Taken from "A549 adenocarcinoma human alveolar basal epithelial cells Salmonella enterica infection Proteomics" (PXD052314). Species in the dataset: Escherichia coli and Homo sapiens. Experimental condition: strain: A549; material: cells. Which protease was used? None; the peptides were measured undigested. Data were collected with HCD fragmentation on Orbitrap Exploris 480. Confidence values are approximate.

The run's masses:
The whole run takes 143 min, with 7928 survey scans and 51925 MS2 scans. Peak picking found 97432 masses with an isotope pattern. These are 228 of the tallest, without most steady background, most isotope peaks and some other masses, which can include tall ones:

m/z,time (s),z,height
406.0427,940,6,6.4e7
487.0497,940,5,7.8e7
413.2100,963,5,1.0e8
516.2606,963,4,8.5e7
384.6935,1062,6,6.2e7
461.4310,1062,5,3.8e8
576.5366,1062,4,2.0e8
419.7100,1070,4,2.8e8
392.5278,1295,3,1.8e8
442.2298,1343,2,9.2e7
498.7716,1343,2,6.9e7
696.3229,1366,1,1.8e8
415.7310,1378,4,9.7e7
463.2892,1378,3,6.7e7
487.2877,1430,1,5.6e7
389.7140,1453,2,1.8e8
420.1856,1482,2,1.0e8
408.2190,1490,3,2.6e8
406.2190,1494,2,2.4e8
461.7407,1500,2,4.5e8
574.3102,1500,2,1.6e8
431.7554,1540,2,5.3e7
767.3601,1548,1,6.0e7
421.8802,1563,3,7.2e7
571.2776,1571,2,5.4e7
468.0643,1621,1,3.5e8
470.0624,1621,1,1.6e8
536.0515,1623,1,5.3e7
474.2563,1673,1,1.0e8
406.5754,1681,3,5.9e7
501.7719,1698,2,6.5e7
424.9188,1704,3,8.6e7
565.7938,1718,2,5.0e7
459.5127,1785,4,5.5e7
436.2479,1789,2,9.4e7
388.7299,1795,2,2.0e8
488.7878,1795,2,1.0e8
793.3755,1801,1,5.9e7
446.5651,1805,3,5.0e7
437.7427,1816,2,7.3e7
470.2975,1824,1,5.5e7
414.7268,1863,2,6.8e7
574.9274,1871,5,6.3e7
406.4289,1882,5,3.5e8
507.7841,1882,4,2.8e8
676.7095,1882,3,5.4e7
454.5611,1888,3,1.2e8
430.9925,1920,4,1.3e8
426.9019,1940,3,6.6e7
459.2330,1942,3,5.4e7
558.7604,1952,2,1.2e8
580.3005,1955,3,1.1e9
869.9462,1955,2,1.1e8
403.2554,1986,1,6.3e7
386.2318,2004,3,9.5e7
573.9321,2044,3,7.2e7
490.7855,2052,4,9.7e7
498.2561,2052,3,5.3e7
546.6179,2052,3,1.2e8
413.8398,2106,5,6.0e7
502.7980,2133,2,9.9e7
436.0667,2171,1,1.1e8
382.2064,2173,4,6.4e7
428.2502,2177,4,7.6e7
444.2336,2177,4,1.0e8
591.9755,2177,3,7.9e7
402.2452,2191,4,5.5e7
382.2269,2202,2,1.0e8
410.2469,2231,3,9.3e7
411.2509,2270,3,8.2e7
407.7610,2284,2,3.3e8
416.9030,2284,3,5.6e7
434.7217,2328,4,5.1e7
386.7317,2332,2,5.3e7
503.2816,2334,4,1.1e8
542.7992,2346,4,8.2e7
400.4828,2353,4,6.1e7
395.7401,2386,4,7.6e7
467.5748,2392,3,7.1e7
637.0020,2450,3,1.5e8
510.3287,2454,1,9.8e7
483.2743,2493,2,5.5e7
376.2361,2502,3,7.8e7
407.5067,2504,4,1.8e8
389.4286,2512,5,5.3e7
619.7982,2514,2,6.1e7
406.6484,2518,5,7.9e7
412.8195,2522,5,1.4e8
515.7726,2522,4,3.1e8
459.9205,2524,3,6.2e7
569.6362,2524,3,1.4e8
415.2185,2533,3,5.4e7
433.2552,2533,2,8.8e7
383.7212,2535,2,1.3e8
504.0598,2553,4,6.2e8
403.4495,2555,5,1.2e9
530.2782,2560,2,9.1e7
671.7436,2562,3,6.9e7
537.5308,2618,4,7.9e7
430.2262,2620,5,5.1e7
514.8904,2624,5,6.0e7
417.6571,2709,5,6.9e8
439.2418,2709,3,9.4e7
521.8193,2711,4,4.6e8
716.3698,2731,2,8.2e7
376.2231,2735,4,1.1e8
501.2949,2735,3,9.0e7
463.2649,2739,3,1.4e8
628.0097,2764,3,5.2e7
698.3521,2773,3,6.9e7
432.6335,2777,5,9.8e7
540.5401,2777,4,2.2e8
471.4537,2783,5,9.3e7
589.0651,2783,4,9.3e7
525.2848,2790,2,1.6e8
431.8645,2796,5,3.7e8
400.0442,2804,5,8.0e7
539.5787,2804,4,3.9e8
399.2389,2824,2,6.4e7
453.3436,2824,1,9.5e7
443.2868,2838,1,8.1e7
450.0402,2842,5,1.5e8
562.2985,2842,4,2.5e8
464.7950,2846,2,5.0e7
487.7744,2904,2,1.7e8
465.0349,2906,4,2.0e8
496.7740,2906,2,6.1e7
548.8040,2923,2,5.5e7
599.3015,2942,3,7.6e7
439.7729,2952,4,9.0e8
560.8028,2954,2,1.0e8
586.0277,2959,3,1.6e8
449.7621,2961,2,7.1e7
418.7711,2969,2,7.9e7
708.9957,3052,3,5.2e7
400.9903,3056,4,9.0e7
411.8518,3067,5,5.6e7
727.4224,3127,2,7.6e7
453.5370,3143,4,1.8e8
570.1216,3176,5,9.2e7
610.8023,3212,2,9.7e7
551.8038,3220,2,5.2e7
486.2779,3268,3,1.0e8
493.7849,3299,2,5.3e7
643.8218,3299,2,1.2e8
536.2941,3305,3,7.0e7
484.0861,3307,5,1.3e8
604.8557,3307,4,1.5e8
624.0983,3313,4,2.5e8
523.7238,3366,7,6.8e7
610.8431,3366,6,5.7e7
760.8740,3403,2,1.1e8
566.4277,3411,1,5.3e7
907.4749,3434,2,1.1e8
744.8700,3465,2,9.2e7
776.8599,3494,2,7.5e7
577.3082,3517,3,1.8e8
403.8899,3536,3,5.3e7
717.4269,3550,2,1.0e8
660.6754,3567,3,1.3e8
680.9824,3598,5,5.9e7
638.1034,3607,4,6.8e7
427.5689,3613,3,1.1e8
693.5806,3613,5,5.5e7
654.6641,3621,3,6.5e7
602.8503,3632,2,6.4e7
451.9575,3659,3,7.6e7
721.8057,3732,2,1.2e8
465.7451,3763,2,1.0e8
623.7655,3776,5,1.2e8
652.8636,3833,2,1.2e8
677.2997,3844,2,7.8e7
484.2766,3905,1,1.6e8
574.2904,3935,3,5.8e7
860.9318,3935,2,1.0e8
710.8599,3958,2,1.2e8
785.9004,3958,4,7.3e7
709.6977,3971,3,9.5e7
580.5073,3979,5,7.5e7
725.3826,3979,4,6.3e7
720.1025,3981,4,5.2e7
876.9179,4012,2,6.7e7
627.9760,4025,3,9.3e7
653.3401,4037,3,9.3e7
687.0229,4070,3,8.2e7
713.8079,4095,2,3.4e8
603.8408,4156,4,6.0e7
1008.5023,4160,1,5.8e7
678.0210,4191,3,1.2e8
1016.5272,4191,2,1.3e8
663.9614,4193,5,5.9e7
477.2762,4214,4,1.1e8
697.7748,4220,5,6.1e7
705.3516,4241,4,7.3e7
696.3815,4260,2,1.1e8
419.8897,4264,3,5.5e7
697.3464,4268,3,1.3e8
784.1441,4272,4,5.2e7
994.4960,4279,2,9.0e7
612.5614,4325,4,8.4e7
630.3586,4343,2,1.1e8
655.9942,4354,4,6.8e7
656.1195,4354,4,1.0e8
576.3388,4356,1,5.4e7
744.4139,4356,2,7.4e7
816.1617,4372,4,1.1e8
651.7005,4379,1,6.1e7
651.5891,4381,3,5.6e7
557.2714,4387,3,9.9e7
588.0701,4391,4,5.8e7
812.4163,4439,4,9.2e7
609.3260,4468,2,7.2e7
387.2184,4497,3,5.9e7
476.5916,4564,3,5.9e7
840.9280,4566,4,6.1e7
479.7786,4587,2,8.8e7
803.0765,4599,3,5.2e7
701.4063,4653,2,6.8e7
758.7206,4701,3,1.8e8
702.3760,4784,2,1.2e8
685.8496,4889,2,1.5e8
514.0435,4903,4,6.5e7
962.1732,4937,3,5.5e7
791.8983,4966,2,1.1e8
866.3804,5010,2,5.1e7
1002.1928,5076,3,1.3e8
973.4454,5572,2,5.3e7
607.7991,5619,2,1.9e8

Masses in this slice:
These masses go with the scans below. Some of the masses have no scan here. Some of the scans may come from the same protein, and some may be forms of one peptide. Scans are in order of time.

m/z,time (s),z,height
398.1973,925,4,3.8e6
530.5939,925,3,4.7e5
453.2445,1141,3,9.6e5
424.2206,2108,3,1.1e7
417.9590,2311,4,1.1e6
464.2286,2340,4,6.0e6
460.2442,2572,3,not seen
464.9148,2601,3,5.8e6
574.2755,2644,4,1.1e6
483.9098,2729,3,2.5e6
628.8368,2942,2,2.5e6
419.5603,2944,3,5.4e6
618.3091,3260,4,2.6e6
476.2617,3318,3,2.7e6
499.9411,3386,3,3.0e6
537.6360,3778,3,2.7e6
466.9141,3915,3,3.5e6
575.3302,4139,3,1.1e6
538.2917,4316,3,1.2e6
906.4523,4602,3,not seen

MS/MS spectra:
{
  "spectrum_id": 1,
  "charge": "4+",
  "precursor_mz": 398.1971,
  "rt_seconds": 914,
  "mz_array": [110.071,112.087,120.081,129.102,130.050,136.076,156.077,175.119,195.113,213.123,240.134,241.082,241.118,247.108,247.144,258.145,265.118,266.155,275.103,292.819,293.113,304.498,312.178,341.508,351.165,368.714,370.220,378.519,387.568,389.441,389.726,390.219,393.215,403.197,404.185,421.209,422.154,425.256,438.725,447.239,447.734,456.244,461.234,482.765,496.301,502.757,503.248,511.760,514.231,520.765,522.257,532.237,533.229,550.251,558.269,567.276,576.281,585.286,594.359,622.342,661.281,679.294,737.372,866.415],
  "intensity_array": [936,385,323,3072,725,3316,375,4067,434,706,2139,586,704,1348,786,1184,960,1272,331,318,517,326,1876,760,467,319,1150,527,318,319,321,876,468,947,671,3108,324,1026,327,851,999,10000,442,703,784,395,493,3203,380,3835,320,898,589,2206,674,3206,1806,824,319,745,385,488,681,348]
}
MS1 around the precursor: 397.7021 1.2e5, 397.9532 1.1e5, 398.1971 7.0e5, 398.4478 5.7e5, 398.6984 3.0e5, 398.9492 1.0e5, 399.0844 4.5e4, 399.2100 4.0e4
Peak labels:
* 110.071 = immonium H
* 112.087 = immonium R-NH3
* 136.076 = immonium Y
* 175.119 = y1
* 240.134 = b2-H2O
* 241.118 = b2-NH3
* 258.145 = b2
* 265.118 = internal EY-CO
* 266.155 = y7+++
* 275.103 = internal EY-H2O
* 293.113 = internal EY
* 304.498 = y8+++
* 312.178 = y2
* 370.220 = y6++
* 389.726 = y7-H2O++
* 390.219 = y7-NH3++
* 393.215 = a3
* 403.197 = b3-H2O
* 404.185 = b3-NH3
* 421.209 = b3
* 422.154 = internal EYE
* 447.239 = y8-H2O++
* 447.734 = y8-NH3++
* 456.244 = y8++
* 496.301 = y4
* 511.760 = y9-H2O++
* 520.765 = y9++
* 522.257 = a4
* 532.237 = b4-H2O
* 533.229 = b4-NH3
* 550.251 = b4
* 576.281 = y10-H2O++
* 585.286 = y10++
* 661.281 = b5-H2O
* 679.294 = b5
Best candidate: KEYEEDGSRAIHR
Probability: 95%
Alternative assignments: KEYEEDGARSIHR, 5%
From: Beta-centractin (ACTR1B, P42025)

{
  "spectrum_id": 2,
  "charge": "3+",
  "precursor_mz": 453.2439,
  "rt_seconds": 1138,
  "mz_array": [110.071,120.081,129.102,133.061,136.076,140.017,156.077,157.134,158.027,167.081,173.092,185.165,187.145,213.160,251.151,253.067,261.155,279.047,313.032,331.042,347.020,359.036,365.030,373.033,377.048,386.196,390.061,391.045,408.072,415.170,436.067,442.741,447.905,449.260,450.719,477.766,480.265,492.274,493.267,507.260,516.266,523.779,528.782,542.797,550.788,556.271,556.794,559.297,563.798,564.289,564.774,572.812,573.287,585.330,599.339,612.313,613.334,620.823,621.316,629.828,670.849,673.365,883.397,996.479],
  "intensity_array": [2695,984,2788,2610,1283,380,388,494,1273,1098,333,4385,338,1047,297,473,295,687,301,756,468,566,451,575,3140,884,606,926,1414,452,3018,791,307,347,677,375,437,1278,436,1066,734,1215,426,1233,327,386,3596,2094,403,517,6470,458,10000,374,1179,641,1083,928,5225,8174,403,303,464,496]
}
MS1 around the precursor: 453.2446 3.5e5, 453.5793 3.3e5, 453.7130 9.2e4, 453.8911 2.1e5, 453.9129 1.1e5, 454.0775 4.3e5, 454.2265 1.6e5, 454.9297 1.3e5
Peak labels:
* 133.061 = y1
* 185.165 = a2
* 213.160 = b2
* 492.274 = b8++
* 556.794 = b9++
* 564.774 = y9-NH3++
* 573.287 = y9++
* 613.334 = b10++
* 620.823 = y10-H2O++
* 621.316 = y10-NH3++
* 629.828 = y10++
Best candidate: VLSQRQRDELN
Probability: 99%
Alternative assignments: -
From: Platelet-activating factor acetylhydrolase IB subunit beta (PAFAH1B1, P43034)

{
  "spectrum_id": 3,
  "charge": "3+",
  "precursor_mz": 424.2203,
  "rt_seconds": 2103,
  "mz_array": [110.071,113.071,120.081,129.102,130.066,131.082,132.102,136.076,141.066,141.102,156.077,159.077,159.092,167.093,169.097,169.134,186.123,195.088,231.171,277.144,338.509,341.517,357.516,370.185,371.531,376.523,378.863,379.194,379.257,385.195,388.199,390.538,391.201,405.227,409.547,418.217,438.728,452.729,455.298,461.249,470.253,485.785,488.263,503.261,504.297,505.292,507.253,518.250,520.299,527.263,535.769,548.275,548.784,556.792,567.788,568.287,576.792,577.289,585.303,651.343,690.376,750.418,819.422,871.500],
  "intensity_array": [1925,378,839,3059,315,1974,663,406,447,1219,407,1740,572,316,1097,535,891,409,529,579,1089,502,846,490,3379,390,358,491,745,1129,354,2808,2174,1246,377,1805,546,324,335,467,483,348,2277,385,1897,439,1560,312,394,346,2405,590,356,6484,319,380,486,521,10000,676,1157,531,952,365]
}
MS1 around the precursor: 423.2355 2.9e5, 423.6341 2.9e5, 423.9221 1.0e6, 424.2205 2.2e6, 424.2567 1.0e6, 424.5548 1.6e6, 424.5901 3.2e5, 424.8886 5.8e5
Peak labels:
* 110.071 = immonium H
* 131.082 = a2
* 141.066 = b2-H2O
* 159.077 = b2
* 159.092 = immonium W
* 167.093 = internal GH-CO
* 195.088 = internal GH
* 371.531 = y8+++
* 388.199 = y3-NH3
* 390.538 = y9+++
* 405.227 = y3
* 418.217 = precursor-H2O+++
* 488.263 = y7++
* 504.297 = y4
* 548.275 = y8-NH3++
* 556.792 = y8++
* 568.287 = b9-H2O++
* 576.792 = y9-NH3++
* 577.289 = b9++
* 585.303 = y9++
* 690.376 = y5
* 819.422 = y6
Best candidate: TGHREWVRMV
Probability: 99%
Alternative assignments: -
From: Platelet-activating factor acetylhydrolase IB subunit beta (PAFAH1B1, P43034)

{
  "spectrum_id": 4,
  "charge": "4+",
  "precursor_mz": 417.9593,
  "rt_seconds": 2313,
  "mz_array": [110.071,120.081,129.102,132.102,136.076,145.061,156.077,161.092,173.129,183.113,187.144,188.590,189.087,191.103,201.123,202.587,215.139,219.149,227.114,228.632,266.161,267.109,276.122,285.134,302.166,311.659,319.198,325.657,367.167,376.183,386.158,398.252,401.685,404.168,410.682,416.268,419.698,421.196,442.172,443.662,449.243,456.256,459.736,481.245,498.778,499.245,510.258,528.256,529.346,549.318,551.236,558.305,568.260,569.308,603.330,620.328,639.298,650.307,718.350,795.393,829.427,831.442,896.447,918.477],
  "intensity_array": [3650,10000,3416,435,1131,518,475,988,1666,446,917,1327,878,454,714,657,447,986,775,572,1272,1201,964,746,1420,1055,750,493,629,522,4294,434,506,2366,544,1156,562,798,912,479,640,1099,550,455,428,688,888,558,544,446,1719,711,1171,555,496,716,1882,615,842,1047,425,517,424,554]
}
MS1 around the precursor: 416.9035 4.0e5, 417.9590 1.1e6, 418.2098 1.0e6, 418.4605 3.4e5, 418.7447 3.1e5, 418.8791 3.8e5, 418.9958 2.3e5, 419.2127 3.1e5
Peak labels:
* 110.071 = immonium H
* 120.081 = immonium F
* 161.092 = internal TS-CO
* 173.129 = internal VT-CO
* 183.113 = internal VT-H2O
* 189.087 = internal TS
* 191.103 = y2
* 201.123 = internal VT
* 202.587 = b3++
* 228.632 = y4++
* 266.161 = internal HK
* 267.109 = b2
* 276.122 = b4++
* 285.134 = internal HF
* 302.166 = y5++
* 319.198 = y3
* 325.657 = b5++
* 376.183 = b6++
* 386.158 = b3-H2O
* 404.168 = b3
* 419.698 = b7++
* 456.256 = y4
* 459.736 = y8++
* 510.258 = y9++
* 528.256 = internal DFHK
* 551.236 = b4
* 603.330 = y5
* 650.307 = b5
* 718.350 = y6
* 831.442 = y7
* 918.477 = y8
Best candidate: HEHFVTSLDFHKTA
Probability: 99%
Alternative assignments: -
From: Platelet-activating factor acetylhydrolase IB subunit beta (PAFAH1B1, P43034)
Looks chimeric with: SGLTTGVAFGHHA/3 at m/z 418.88, with b2 145.061, y2 227.114, y4 421.196, y5 568.260, y6 639.298, y8 795.393

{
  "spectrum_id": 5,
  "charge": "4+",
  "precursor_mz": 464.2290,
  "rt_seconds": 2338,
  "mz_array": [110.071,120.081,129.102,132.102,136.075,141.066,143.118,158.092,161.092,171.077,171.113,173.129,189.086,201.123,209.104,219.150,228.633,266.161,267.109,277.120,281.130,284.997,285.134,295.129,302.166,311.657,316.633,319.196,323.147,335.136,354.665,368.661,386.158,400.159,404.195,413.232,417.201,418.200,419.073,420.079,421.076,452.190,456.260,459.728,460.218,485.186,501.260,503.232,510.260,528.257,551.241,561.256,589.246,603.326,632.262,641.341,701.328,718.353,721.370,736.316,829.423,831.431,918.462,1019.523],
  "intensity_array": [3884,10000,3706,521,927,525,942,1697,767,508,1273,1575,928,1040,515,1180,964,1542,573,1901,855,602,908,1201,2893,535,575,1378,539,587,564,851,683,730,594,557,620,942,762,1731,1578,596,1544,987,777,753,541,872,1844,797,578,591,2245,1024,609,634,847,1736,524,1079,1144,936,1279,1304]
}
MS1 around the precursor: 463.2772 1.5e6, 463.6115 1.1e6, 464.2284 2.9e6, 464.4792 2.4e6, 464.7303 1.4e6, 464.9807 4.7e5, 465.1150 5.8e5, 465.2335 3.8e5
Relative to scan 4, this peptide measures about 185.08 Da heavier. Recurring here: that scan's y4, y4++, y5, y5++, y6, y7, y8 and y9++. Shifted by that mass, divided by the ion's charge: that scan's b2 to 452.190 (b4 here), b3 to 589.246 (b5 here), b3++ to 295.129 (b5++ here), b4 to 736.316 (b6 here), b4++ to 368.661 (b6++ here).
Peak labels:
* 110.071 = immonium H
* 120.081 = immonium F
* 158.092 = a2
* 161.092 = internal TS-CO
* 171.077 = internal TS-H2O
* 173.129 = internal VT-CO
* 189.086 = internal TS
* 201.123 = internal VT
* 209.104 = internal AH
* 228.633 = y4++
* 266.161 = internal HK
* 267.109 = internal HE
* 285.134 = internal HF
* 295.129 = b5++
* 302.166 = y5++
* 319.196 = y3
* 323.147 = b3
* 368.661 = b6++
* 400.159 = internal DFH
* 413.232 = internal FHK
* 417.201 = internal TSLD
* 418.200 = b7++
* 452.190 = b4
* 456.260 = y4
* 459.728 = precursor-H2O++++
* 501.260 = y9-H2O++
* 503.232 = b9-H2O++
* 510.260 = y9++
* 528.257 = internal DFHK
* 561.256 = a5
* 589.246 = b5
* 603.326 = y5
* 701.328 = y6-NH3
* 718.353 = y6
* 736.316 = b6
* 831.431 = y7
* 918.462 = y8
* 1019.523 = y9
Best candidate: NAHEHFVTSLDFHKTA
Probability: 99%
Alternative assignments: -
From: Platelet-activating factor acetylhydrolase IB subunit beta (PAFAH1B1, P43034)

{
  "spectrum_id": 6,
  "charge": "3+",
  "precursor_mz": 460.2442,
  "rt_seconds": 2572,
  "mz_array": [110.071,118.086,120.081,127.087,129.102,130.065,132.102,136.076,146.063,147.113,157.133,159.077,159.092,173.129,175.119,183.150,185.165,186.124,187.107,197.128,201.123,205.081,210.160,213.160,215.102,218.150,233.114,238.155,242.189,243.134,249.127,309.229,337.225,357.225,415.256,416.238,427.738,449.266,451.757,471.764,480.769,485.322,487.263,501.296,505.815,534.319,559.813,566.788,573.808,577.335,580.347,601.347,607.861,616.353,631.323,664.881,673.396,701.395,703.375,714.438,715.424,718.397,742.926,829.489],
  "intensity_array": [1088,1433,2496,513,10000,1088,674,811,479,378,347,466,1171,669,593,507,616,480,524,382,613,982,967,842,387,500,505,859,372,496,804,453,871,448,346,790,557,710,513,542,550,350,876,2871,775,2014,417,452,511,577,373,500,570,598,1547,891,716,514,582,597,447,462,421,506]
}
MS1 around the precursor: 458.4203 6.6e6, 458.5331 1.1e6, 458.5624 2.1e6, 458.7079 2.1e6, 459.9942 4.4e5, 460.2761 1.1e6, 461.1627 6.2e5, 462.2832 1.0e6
Peak labels:
* 118.086 = y1
* 159.092 = immonium W
* 215.102 = y2-H2O
* 233.114 = y2
* 471.764 = b8-H2O++
* 480.769 = b8++
* 487.263 = b4
* 573.808 = b9++
* 631.323 = b10++
* 673.396 = a6
* 701.395 = b6
* 829.489 = b7
Best candidate: SRDKTIKMWDV
Probability: 99%
Alternative assignments: -
From: Platelet-activating factor acetylhydrolase IB subunit beta (PAFAH1B1, P43034)

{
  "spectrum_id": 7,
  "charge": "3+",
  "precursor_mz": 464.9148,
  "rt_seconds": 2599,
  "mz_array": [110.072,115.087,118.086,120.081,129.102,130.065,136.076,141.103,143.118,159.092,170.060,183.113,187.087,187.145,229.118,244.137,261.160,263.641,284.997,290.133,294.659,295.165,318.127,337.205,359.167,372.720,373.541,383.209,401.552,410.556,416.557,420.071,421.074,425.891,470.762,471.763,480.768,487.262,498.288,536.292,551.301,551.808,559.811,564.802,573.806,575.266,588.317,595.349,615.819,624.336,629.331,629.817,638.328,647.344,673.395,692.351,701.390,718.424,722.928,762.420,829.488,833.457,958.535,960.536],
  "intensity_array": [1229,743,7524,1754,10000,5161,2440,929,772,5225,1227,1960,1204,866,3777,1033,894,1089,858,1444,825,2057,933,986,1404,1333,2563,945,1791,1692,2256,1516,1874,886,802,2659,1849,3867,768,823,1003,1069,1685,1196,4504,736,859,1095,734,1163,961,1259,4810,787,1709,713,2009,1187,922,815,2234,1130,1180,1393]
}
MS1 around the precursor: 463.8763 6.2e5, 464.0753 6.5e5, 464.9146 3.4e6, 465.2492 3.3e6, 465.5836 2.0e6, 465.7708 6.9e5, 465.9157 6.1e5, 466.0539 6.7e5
Peak labels:
* 118.086 = y1
* 159.092 = immonium W
* 229.118 = y2-H2O
* 244.137 = b2
* 290.133 = internal MW-CO
* 294.659 = b5++
* 318.127 = internal MW
* 359.167 = b3
* 471.763 = b8-H2O++
* 480.768 = b8++
* 487.262 = b4
* 564.802 = b9-H2O++
* 573.806 = b9++
* 575.266 = internal KMWE
* 588.317 = b5
* 629.331 = b10-H2O++
* 629.817 = b10-NH3++
* 638.328 = b10++
* 673.395 = a6
* 692.351 = y5
* 701.390 = b6
* 829.488 = b7
* 960.536 = b8
Best candidate: SRDKTIKMWEV
Probability: 99%
Alternative assignments: -
From: Platelet-activating factor acetylhydrolase IB subunit beta (PAFAH1B1, P43034)

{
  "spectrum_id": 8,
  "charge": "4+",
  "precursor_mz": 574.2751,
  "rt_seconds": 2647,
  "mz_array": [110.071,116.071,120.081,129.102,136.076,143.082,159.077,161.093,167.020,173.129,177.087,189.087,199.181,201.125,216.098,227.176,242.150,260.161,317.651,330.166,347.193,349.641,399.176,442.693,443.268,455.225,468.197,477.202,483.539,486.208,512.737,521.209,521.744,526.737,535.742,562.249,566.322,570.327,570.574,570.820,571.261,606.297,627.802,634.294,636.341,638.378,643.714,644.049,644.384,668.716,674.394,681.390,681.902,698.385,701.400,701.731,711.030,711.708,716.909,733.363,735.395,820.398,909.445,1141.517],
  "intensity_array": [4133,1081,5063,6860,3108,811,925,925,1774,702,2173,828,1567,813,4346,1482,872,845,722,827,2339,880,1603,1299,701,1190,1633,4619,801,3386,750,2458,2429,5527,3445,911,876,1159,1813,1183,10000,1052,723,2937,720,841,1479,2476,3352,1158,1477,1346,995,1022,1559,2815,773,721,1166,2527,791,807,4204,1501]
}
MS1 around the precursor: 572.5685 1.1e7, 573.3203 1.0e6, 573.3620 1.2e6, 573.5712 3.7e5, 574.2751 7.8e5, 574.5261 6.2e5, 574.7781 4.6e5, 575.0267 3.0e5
Peak labels:
* 110.071 = immonium H
* 159.077 = y2-H2O
* 177.087 = y2
* 349.641 = b6++
* 399.176 = b7++
* 442.693 = b8++
* 455.225 = y9++
* 477.202 = b9-H2O++
* 486.208 = b9++
* 521.209 = internal PNGDH
* 526.737 = b10-H2O++
* 535.742 = b10++
* 571.261 = b11++
* 627.802 = b12++
* 634.294 = internal PNGDHI
* 909.445 = y9
* 1141.517 = b11
Best candidate: HGHDHNVSSVAIMPNGDHIVSA
Probability: 90%
Alternative assignments: -
From: Platelet-activating factor acetylhydrolase IB subunit beta (PAFAH1B1, P43034)

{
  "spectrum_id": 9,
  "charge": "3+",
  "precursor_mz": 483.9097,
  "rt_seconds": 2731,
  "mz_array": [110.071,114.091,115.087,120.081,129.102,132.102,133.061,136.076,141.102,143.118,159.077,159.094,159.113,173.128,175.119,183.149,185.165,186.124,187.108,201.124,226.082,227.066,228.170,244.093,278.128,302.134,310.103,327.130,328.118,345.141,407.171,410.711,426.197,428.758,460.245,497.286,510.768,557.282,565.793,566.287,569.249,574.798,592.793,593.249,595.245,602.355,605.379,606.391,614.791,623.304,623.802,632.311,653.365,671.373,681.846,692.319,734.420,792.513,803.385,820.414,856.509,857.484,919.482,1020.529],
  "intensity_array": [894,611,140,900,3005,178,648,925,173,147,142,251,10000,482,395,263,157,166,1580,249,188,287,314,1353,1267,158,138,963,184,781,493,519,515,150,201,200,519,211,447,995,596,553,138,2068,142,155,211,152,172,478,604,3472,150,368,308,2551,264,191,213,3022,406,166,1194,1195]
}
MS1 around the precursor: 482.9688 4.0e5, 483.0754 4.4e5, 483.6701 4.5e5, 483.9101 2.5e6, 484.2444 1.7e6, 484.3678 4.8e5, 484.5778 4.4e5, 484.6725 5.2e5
Peak labels:
* 159.094 = immonium W
* 159.113 = a2
* 173.128 = internal TV-CO
* 175.119 = y1
* 187.108 = b2
* 201.124 = internal TV
* 228.170 = internal VK
* 244.093 = internal DQ
* 278.128 = y2
* 302.134 = b3
* 327.130 = internal DQT-H2O
* 345.141 = internal DQT
* 407.171 = y3
* 410.711 = y6++
* 460.245 = y7++
* 510.768 = y8++
* 565.793 = y9-H2O++
* 566.287 = y9-NH3++
* 574.798 = y9++
* 593.249 = y4
* 623.304 = y10-H2O++
* 623.802 = y10-NH3++
* 632.311 = y10++
* 681.846 = y11++
* 692.319 = y5
* 803.385 = y6-NH3
* 820.414 = y6
* 919.482 = y7
* 1020.529 = y8
Best candidate: SVDQTVKVWECR
Probability: 99%
Alternative assignments: -
From: Platelet-activating factor acetylhydrolase IB subunit beta (PAFAH1B1, P43034)

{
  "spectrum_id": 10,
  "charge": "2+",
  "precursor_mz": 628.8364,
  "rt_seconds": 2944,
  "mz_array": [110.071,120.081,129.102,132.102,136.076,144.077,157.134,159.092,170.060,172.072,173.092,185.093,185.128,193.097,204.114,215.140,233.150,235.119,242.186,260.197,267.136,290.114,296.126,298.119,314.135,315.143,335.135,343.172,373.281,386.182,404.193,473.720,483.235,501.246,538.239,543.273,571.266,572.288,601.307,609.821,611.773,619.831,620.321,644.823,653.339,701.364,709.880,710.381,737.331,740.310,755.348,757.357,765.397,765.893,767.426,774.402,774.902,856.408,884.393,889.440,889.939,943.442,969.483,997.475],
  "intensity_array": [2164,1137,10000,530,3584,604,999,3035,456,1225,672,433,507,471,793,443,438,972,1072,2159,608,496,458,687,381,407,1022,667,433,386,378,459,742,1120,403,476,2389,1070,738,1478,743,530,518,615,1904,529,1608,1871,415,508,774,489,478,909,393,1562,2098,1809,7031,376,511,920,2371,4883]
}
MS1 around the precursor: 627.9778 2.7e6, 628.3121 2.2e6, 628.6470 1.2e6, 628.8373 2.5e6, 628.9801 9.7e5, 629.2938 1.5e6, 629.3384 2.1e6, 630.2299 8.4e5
Peak labels:
* 132.102 = y1
* 242.186 = y2-H2O
* 260.197 = y2
* 296.126 = internal PSE-H2O
* 314.135 = internal PSE
* 343.172 = b3
* 373.281 = y3
* 543.273 = a5
* 571.266 = b5
* 619.831 = precursor-H2O++
* 620.321 = precursor-NH3++
* 755.348 = b7
* 884.393 = b8
* 969.483 = a9
* 997.475 = b9
Best candidate: RGEPMPSELKL
Probability: 99%
Alternative assignments: -
From: Glyoxylate reductase/hydroxypyruvate reductase (GRHPR, Q9UBQ7)

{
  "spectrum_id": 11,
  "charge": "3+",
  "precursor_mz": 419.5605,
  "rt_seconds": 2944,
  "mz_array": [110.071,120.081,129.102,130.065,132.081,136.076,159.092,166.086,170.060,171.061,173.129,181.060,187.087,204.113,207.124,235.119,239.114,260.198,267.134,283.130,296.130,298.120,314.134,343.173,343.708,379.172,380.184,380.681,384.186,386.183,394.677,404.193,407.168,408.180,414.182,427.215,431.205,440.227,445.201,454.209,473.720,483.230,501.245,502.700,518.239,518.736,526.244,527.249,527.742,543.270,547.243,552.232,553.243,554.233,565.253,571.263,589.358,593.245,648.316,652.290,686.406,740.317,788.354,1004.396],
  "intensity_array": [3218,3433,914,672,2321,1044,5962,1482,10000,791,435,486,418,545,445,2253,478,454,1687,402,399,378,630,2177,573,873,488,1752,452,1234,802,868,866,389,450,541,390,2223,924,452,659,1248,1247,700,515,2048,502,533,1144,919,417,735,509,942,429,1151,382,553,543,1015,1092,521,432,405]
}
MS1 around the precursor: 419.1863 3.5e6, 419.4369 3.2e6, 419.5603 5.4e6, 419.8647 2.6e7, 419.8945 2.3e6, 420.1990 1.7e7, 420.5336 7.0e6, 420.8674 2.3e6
Same neutral mass as scan 10, at another charge and at about the same time. Shared peaks include that scan's b3, b5 and y2.
Peak labels:
* 260.198 = y2
* 343.173 = b3
* 343.708 = y6++
* 440.227 = b4
* 543.270 = a5
* 571.263 = b5
* 589.358 = y5
* 686.406 = y6
Best candidate: RGEPMPSELKL
Probability: 90%
Alternative assignments: -
From: Glyoxylate reductase/hydroxypyruvate reductase (GRHPR, Q9UBQ7)

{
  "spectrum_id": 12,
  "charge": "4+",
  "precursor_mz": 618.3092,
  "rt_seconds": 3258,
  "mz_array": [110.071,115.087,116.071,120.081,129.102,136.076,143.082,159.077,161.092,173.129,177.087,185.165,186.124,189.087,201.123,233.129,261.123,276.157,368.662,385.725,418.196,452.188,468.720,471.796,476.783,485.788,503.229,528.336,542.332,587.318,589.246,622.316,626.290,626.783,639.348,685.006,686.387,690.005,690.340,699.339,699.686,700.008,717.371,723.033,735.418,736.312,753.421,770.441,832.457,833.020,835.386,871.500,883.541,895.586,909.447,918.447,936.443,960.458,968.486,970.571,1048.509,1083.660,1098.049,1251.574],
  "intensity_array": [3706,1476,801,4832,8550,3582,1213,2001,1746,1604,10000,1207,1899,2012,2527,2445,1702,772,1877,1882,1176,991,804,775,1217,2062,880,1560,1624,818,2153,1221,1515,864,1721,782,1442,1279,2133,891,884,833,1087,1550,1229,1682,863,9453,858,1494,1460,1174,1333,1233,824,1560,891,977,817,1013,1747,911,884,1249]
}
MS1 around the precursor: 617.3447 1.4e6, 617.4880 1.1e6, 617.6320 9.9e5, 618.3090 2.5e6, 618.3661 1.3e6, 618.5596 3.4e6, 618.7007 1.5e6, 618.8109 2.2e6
Compared with scan 5, the neutral mass is about 616.32 Da heavier. Shared peaks include that scan's b4, b5, b6, b6++ and b7++.
Peak labels:
* 110.071 = immonium H
* 120.081 = immonium F
* 136.076 = immonium Y
* 159.077 = y2-H2O
* 177.087 = y2
* 276.157 = y3
* 368.662 = b6++
* 418.196 = b7++
* 452.188 = b4
* 468.720 = b8++
* 503.229 = b9-H2O++
* 589.246 = b5
* 626.290 = b11++
* 699.339 = b18+++
* 736.312 = b6
* 835.386 = b7
* 909.447 = b16-H2O++
* 918.447 = b16++
* 1048.509 = b18++
* 1098.049 = b19++
* 1251.574 = b11
Best candidate: NAHEHFVTSLDFHKTAPYVVTG
Probability: 90%
Alternative assignments: -
From: Platelet-activating factor acetylhydrolase IB subunit beta (PAFAH1B1, P43034)
Looks chimeric with: STGAAKAVGKVIPELNGKL/3 at m/z 618.37, with b2 189.087, b7 587.318, b8 686.387, y7 770.441, b10 871.500, b11 970.571, b12 1083.660

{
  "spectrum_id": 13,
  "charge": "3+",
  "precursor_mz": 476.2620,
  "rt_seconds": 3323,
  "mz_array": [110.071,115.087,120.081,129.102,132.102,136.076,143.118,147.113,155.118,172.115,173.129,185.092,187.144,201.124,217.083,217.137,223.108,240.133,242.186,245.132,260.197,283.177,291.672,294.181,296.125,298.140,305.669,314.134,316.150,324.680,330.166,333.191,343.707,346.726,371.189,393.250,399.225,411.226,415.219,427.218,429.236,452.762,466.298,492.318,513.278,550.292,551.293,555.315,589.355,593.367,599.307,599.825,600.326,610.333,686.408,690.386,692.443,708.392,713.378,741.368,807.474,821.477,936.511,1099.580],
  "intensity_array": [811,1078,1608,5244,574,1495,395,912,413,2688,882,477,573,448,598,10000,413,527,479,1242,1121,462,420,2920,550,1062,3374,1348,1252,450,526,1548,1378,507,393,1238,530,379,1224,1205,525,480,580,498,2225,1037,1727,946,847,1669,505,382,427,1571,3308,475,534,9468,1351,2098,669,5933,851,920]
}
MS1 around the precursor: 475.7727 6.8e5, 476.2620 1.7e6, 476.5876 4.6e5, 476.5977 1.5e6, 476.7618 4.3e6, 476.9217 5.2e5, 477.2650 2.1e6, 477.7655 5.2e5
Against scan 11, this peptide measures about 170.10 Da heavier. The peaks in common include that scan's y2, y5, y6 and y6++. Shifted by that mass: that scan's b3 to 513.278 (b5 here), b4 to 610.333 (b6 here), b5 to 741.368 (b7 here).
Peak labels:
* 132.102 = y1
* 143.118 = a2
* 187.144 = y3++
* 242.186 = y2-H2O
* 260.197 = y2
* 305.669 = b6++
* 343.707 = y6++
* 371.189 = b7++
* 513.278 = b5
* 589.355 = y5
* 610.333 = b6
* 686.408 = y6
* 713.378 = a7
* 741.368 = b7
Best candidate: GLRGEPMPSELKL
Probability: 99%
Alternative assignments: -
From: Glyoxylate reductase/hydroxypyruvate reductase (GRHPR, Q9UBQ7)
Looks chimeric with: MLDTVVFK/2 at m/z 476.76, with y1 147.113, b2 245.132, y2 294.181, y3 393.250, y4 492.318, y5 593.367, y6 708.392, y7 821.477

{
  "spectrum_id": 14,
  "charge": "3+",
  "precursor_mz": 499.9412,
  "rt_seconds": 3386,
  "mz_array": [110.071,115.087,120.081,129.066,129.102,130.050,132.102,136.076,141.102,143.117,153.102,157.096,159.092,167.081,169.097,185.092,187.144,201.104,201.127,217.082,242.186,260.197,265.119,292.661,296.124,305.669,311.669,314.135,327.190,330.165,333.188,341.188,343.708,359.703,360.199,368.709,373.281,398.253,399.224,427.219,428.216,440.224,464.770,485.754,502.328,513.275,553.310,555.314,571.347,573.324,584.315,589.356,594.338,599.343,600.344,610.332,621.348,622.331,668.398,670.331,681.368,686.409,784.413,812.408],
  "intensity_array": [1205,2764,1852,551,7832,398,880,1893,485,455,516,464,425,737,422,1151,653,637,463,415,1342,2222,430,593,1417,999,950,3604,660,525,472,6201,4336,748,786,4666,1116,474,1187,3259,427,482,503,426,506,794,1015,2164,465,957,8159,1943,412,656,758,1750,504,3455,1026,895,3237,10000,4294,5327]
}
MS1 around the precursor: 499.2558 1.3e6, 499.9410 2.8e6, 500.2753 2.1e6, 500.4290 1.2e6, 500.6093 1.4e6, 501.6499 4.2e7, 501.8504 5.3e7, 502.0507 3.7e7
Relative to scan 13, this peptide measures about 71.04 Da heavier. Shared peaks include that scan's y1, y2, y3++, y5, y6 and y6++. Shifted by that mass, divided by the ion's charge: that scan's b5 to 584.315 (b6 here), b6 to 681.368 (b7 here), b6++ to 341.188 (b7++ here), b7 to 812.408 (b8 here).
Peak labels:
* 129.066 = b2
* 132.102 = y1
* 157.096 = internal PS-CO
* 167.081 = internal PS-H2O
* 185.092 = internal PS
* 187.144 = y3++
* 217.082 = internal SE
* 242.186 = y2-H2O
* 260.197 = y2
* 292.661 = b6++
* 296.124 = internal PSE-H2O
* 314.135 = internal PSE
* 330.165 = internal SEL
* 341.188 = b7++
* 343.708 = y6++
* 373.281 = y3
* 398.253 = b4
* 427.219 = internal PSEL
* 440.224 = internal RGEP
* 502.328 = y4
* 513.275 = y9-H2O++
* 555.314 = internal PSELK
* 571.347 = y5-H2O
* 584.315 = b6
* 589.356 = y5
* 668.398 = y6-H2O
* 681.368 = b7
* 686.409 = y6
* 784.413 = a8
* 812.408 = b8
Best candidate: AGLRGEPMPSELKL
Probability: 99%
Alternative assignments: -
From: Glyoxylate reductase/hydroxypyruvate reductase (GRHPR, Q9UBQ7)

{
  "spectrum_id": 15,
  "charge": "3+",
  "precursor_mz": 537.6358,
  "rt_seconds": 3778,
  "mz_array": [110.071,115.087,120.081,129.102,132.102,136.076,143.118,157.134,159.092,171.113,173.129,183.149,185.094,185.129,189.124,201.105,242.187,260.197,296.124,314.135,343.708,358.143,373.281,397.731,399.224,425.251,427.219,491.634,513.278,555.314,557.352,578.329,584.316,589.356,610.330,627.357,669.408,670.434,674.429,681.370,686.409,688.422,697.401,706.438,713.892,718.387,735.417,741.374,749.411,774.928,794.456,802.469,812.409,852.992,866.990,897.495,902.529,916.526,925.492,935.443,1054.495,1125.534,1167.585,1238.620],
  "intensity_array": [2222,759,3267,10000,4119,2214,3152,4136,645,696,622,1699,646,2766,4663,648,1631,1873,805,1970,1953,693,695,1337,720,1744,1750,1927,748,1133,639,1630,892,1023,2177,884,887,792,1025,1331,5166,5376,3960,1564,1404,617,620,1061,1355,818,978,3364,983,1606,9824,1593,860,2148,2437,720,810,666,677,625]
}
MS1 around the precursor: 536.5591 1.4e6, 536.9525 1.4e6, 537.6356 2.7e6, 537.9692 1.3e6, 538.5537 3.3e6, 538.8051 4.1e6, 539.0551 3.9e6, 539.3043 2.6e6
Against scan 14, the neutral mass is about 113.08 Da heavier. Recurring here: scan 14's y1, y2, y3, y5, y6 and y6++. Shifted by that mass, divided by the ion's charge: scan 14's b6 to 697.401 (b7 here), b7 to 794.456 (b8 here), b7++ to 397.731 (b8++ here), b8 to 925.492 (b9 here).
Peak labels:
* 132.102 = y1
* 157.134 = a2
* 185.129 = b2
* 242.187 = y2-H2O
* 260.197 = y2
* 296.124 = internal PSE-H2O
* 314.135 = internal PSE
* 343.708 = y6++
* 358.143 = internal EPM
* 373.281 = y3
* 397.731 = b8++
* 427.219 = internal PSEL
* 555.314 = internal PSELK
* 589.356 = y5
* 669.408 = a7
* 686.409 = y6
* 697.401 = b7
* 713.892 = y13++
* 749.411 = y14++
* 794.456 = b8
* 897.495 = a9
* 925.492 = b9
* 1238.620 = b12
Best candidate: LAGLRGEPMPSELKL
Probability: 99%
Alternative assignments: -
From: Glyoxylate reductase/hydroxypyruvate reductase (GRHPR, Q9UBQ7)

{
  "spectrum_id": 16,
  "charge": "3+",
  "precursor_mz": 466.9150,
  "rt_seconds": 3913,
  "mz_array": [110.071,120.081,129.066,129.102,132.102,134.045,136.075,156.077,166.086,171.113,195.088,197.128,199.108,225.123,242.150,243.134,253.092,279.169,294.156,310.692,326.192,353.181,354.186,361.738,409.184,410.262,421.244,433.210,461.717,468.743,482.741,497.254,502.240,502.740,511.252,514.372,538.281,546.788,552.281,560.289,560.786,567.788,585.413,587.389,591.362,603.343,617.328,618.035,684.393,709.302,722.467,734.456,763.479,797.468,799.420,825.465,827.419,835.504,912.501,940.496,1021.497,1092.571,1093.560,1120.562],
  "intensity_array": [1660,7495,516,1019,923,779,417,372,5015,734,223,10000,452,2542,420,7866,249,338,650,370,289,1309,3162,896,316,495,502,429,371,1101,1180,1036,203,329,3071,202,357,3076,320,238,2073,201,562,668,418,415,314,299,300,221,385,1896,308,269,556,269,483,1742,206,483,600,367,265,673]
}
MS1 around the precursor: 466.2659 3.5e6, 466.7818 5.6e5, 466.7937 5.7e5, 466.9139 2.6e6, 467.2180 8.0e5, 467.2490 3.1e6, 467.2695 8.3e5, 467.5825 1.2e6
Peak labels:
* 110.071 = immonium H
* 120.081 = immonium F
* 129.102 = a2
* 166.086 = y1
* 279.169 = y2
* 294.156 = b3
* 409.184 = b4
* 482.741 = b8++
* 502.740 = b9-NH3++
* 511.252 = b9++
* 560.786 = b10++
* 591.362 = y5
* 617.328 = b11++
* 709.302 = b6
* 1021.497 = b9
* 1092.571 = a10
* 1120.562 = b10
Best candidate: VGHDNWVRGVLF
Probability: 99%
Alternative assignments: -
From: Platelet-activating factor acetylhydrolase IB subunit beta (PAFAH1B1, P43034)

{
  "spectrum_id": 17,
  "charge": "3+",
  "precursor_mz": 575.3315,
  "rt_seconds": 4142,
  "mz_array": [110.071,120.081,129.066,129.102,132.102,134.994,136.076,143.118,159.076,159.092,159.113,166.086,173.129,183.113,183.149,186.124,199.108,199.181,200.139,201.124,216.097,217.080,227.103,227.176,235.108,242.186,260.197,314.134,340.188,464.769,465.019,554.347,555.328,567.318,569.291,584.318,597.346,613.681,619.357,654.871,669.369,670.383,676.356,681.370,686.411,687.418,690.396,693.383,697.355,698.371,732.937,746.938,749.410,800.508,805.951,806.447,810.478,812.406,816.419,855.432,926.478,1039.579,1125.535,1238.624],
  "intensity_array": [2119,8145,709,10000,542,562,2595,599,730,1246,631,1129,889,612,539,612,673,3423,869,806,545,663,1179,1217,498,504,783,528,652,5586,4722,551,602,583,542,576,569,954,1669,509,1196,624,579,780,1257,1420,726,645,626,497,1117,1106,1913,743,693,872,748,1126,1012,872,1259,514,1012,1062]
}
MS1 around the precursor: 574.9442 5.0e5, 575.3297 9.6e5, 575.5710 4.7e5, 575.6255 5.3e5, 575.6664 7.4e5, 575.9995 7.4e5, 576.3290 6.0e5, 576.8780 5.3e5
Relative to scan 15, the neutral mass is about 113.09 Da heavier. Shared peaks include that scan's y1, y2, y6 and y14++. Shifted by that mass: scan 15's b7 to 810.478 (b8 here).
Peak labels:
* 132.102 = y1
* 199.181 = a2
* 227.176 = b2
* 242.186 = y2-H2O
* 260.197 = y2
* 676.356 = b13++
* 686.411 = y6
* 749.410 = y14++
* 805.951 = y15++
* 806.447 = y15++ isotope
* 810.478 = b8
Best candidate: LLAGLRGEPMPSELKL
Probability: 90%
Alternative assignments: -
From: Glyoxylate reductase/hydroxypyruvate reductase (GRHPR, Q9UBQ7)

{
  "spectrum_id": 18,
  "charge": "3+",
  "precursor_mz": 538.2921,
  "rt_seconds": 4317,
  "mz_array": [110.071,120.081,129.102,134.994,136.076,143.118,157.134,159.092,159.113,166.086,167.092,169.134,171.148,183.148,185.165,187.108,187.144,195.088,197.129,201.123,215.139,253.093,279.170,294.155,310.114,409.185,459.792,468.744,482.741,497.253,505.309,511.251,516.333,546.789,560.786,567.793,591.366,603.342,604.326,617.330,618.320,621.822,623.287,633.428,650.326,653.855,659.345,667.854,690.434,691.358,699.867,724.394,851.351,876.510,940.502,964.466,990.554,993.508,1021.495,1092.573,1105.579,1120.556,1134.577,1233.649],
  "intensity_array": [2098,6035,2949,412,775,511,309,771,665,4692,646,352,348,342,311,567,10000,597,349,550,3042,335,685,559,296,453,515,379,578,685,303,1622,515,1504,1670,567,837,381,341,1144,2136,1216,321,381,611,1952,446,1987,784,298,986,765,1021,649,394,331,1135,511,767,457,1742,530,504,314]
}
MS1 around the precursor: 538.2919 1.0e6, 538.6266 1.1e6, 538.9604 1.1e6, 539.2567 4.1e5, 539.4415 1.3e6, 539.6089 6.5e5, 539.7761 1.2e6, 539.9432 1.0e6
Against scan 16, the neutral mass is about 214.13 Da heavier. Recurring here: scan 16's y1, y2 and y5. Shifted by that mass, divided by the ion's charge: scan 16's b9++ to 618.320 (b11++ here), b10++ to 667.854 (b12++ here), b11++ to 724.394 (b13++ here).
Peak labels:
* 110.071 = immonium H
* 120.081 = immonium F
* 159.092 = immonium W
* 166.086 = y1
* 167.092 = internal GH-CO
* 187.144 = a2
* 195.088 = internal GH
* 197.129 = b2-H2O
* 215.139 = b2
* 253.093 = internal HD
* 279.170 = y2
* 294.155 = internal VGH
* 310.114 = internal GHD
* 409.185 = internal VGHD
* 591.366 = y5
* 618.320 = b11++
* 621.822 = y10++
* 650.326 = y11++
* 659.345 = b12-NH3++
* 667.854 = b12++
* 690.434 = y6
* 691.358 = y12-NH3++
* 699.867 = y12++
* 724.394 = b13++
* 876.510 = y7
* 990.554 = y8
* 1105.579 = y9
Best candidate: TLVGHDNWVRGVLF
Probability: 99%
Alternative assignments: -
From: Platelet-activating factor acetylhydrolase IB subunit beta (PAFAH1B1, P43034)

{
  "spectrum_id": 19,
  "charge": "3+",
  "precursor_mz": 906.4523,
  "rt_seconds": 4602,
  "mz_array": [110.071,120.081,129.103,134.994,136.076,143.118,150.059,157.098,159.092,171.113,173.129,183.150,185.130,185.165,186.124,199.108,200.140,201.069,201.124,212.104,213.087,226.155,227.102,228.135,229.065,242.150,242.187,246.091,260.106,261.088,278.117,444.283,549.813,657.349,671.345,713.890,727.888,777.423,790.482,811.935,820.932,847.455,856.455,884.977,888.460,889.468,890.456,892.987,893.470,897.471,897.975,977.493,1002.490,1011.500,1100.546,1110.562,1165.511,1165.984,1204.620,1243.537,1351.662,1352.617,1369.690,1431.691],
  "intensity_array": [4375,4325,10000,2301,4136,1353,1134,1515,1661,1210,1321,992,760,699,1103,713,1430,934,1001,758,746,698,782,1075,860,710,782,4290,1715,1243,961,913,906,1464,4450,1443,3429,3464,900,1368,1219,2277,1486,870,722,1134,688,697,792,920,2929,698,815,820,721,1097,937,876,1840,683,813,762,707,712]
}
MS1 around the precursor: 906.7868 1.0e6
Peak labels: nothing assigned
Best candidate: no peptide assigned

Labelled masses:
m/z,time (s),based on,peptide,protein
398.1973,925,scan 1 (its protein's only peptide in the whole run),KEYEEDGSRAIHR,ACTR1B (rests on one peptide)
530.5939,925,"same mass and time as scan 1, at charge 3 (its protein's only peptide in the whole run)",KEYEEDGSRAIHR,ACTR1B (rests on one peptide)
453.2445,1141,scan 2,VLSQRQRDELN,PAFAH1B1
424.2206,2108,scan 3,TGHREWVRMV,PAFAH1B1
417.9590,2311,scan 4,HEHFVTSLDFHKTA,PAFAH1B1
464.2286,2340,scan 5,NAHEHFVTSLDFHKTA,PAFAH1B1
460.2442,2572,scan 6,SRDKTIKMWDV,PAFAH1B1
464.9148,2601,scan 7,SRDKTIKMWEV,PAFAH1B1
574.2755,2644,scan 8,HGHDHNVSSVAIMPNGDHIVSA,PAFAH1B1
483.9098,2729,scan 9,SVDQTVKVWECR,PAFAH1B1
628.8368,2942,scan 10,RGEPMPSELKL,GRHPR
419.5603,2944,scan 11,RGEPMPSELKL,GRHPR
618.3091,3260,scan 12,NAHEHFVTSLDFHKTAPYVVTG,PAFAH1B1
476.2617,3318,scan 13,GLRGEPMPSELKL,GRHPR
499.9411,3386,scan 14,AGLRGEPMPSELKL,GRHPR
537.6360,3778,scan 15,LAGLRGEPMPSELKL,GRHPR
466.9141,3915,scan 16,VGHDNWVRGVLF,PAFAH1B1
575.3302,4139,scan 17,LLAGLRGEPMPSELKL,GRHPR
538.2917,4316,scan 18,TLVGHDNWVRGVLF,PAFAH1B1
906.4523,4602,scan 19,unassigned,-

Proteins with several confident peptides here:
- Scans 2, 3, 4, 5, 6, 7, 8, 9, 12, 16 and 18: 11 peptides of Platelet-activating factor acetylhydrolase IB subunit beta (PAFAH1B1, P43034). These scans cover residues 2-12, 189-221, 231-240, 315-325, 333-346 and 377-410 of its 410 residues.
- Scans 10, 11, 13, 14, 15 and 17: 5 peptides of Glyoxylate reductase/hydroxypyruvate reductase (GRHPR, Q9UBQ7). These scans cover residues 313-328 of its 328 residues.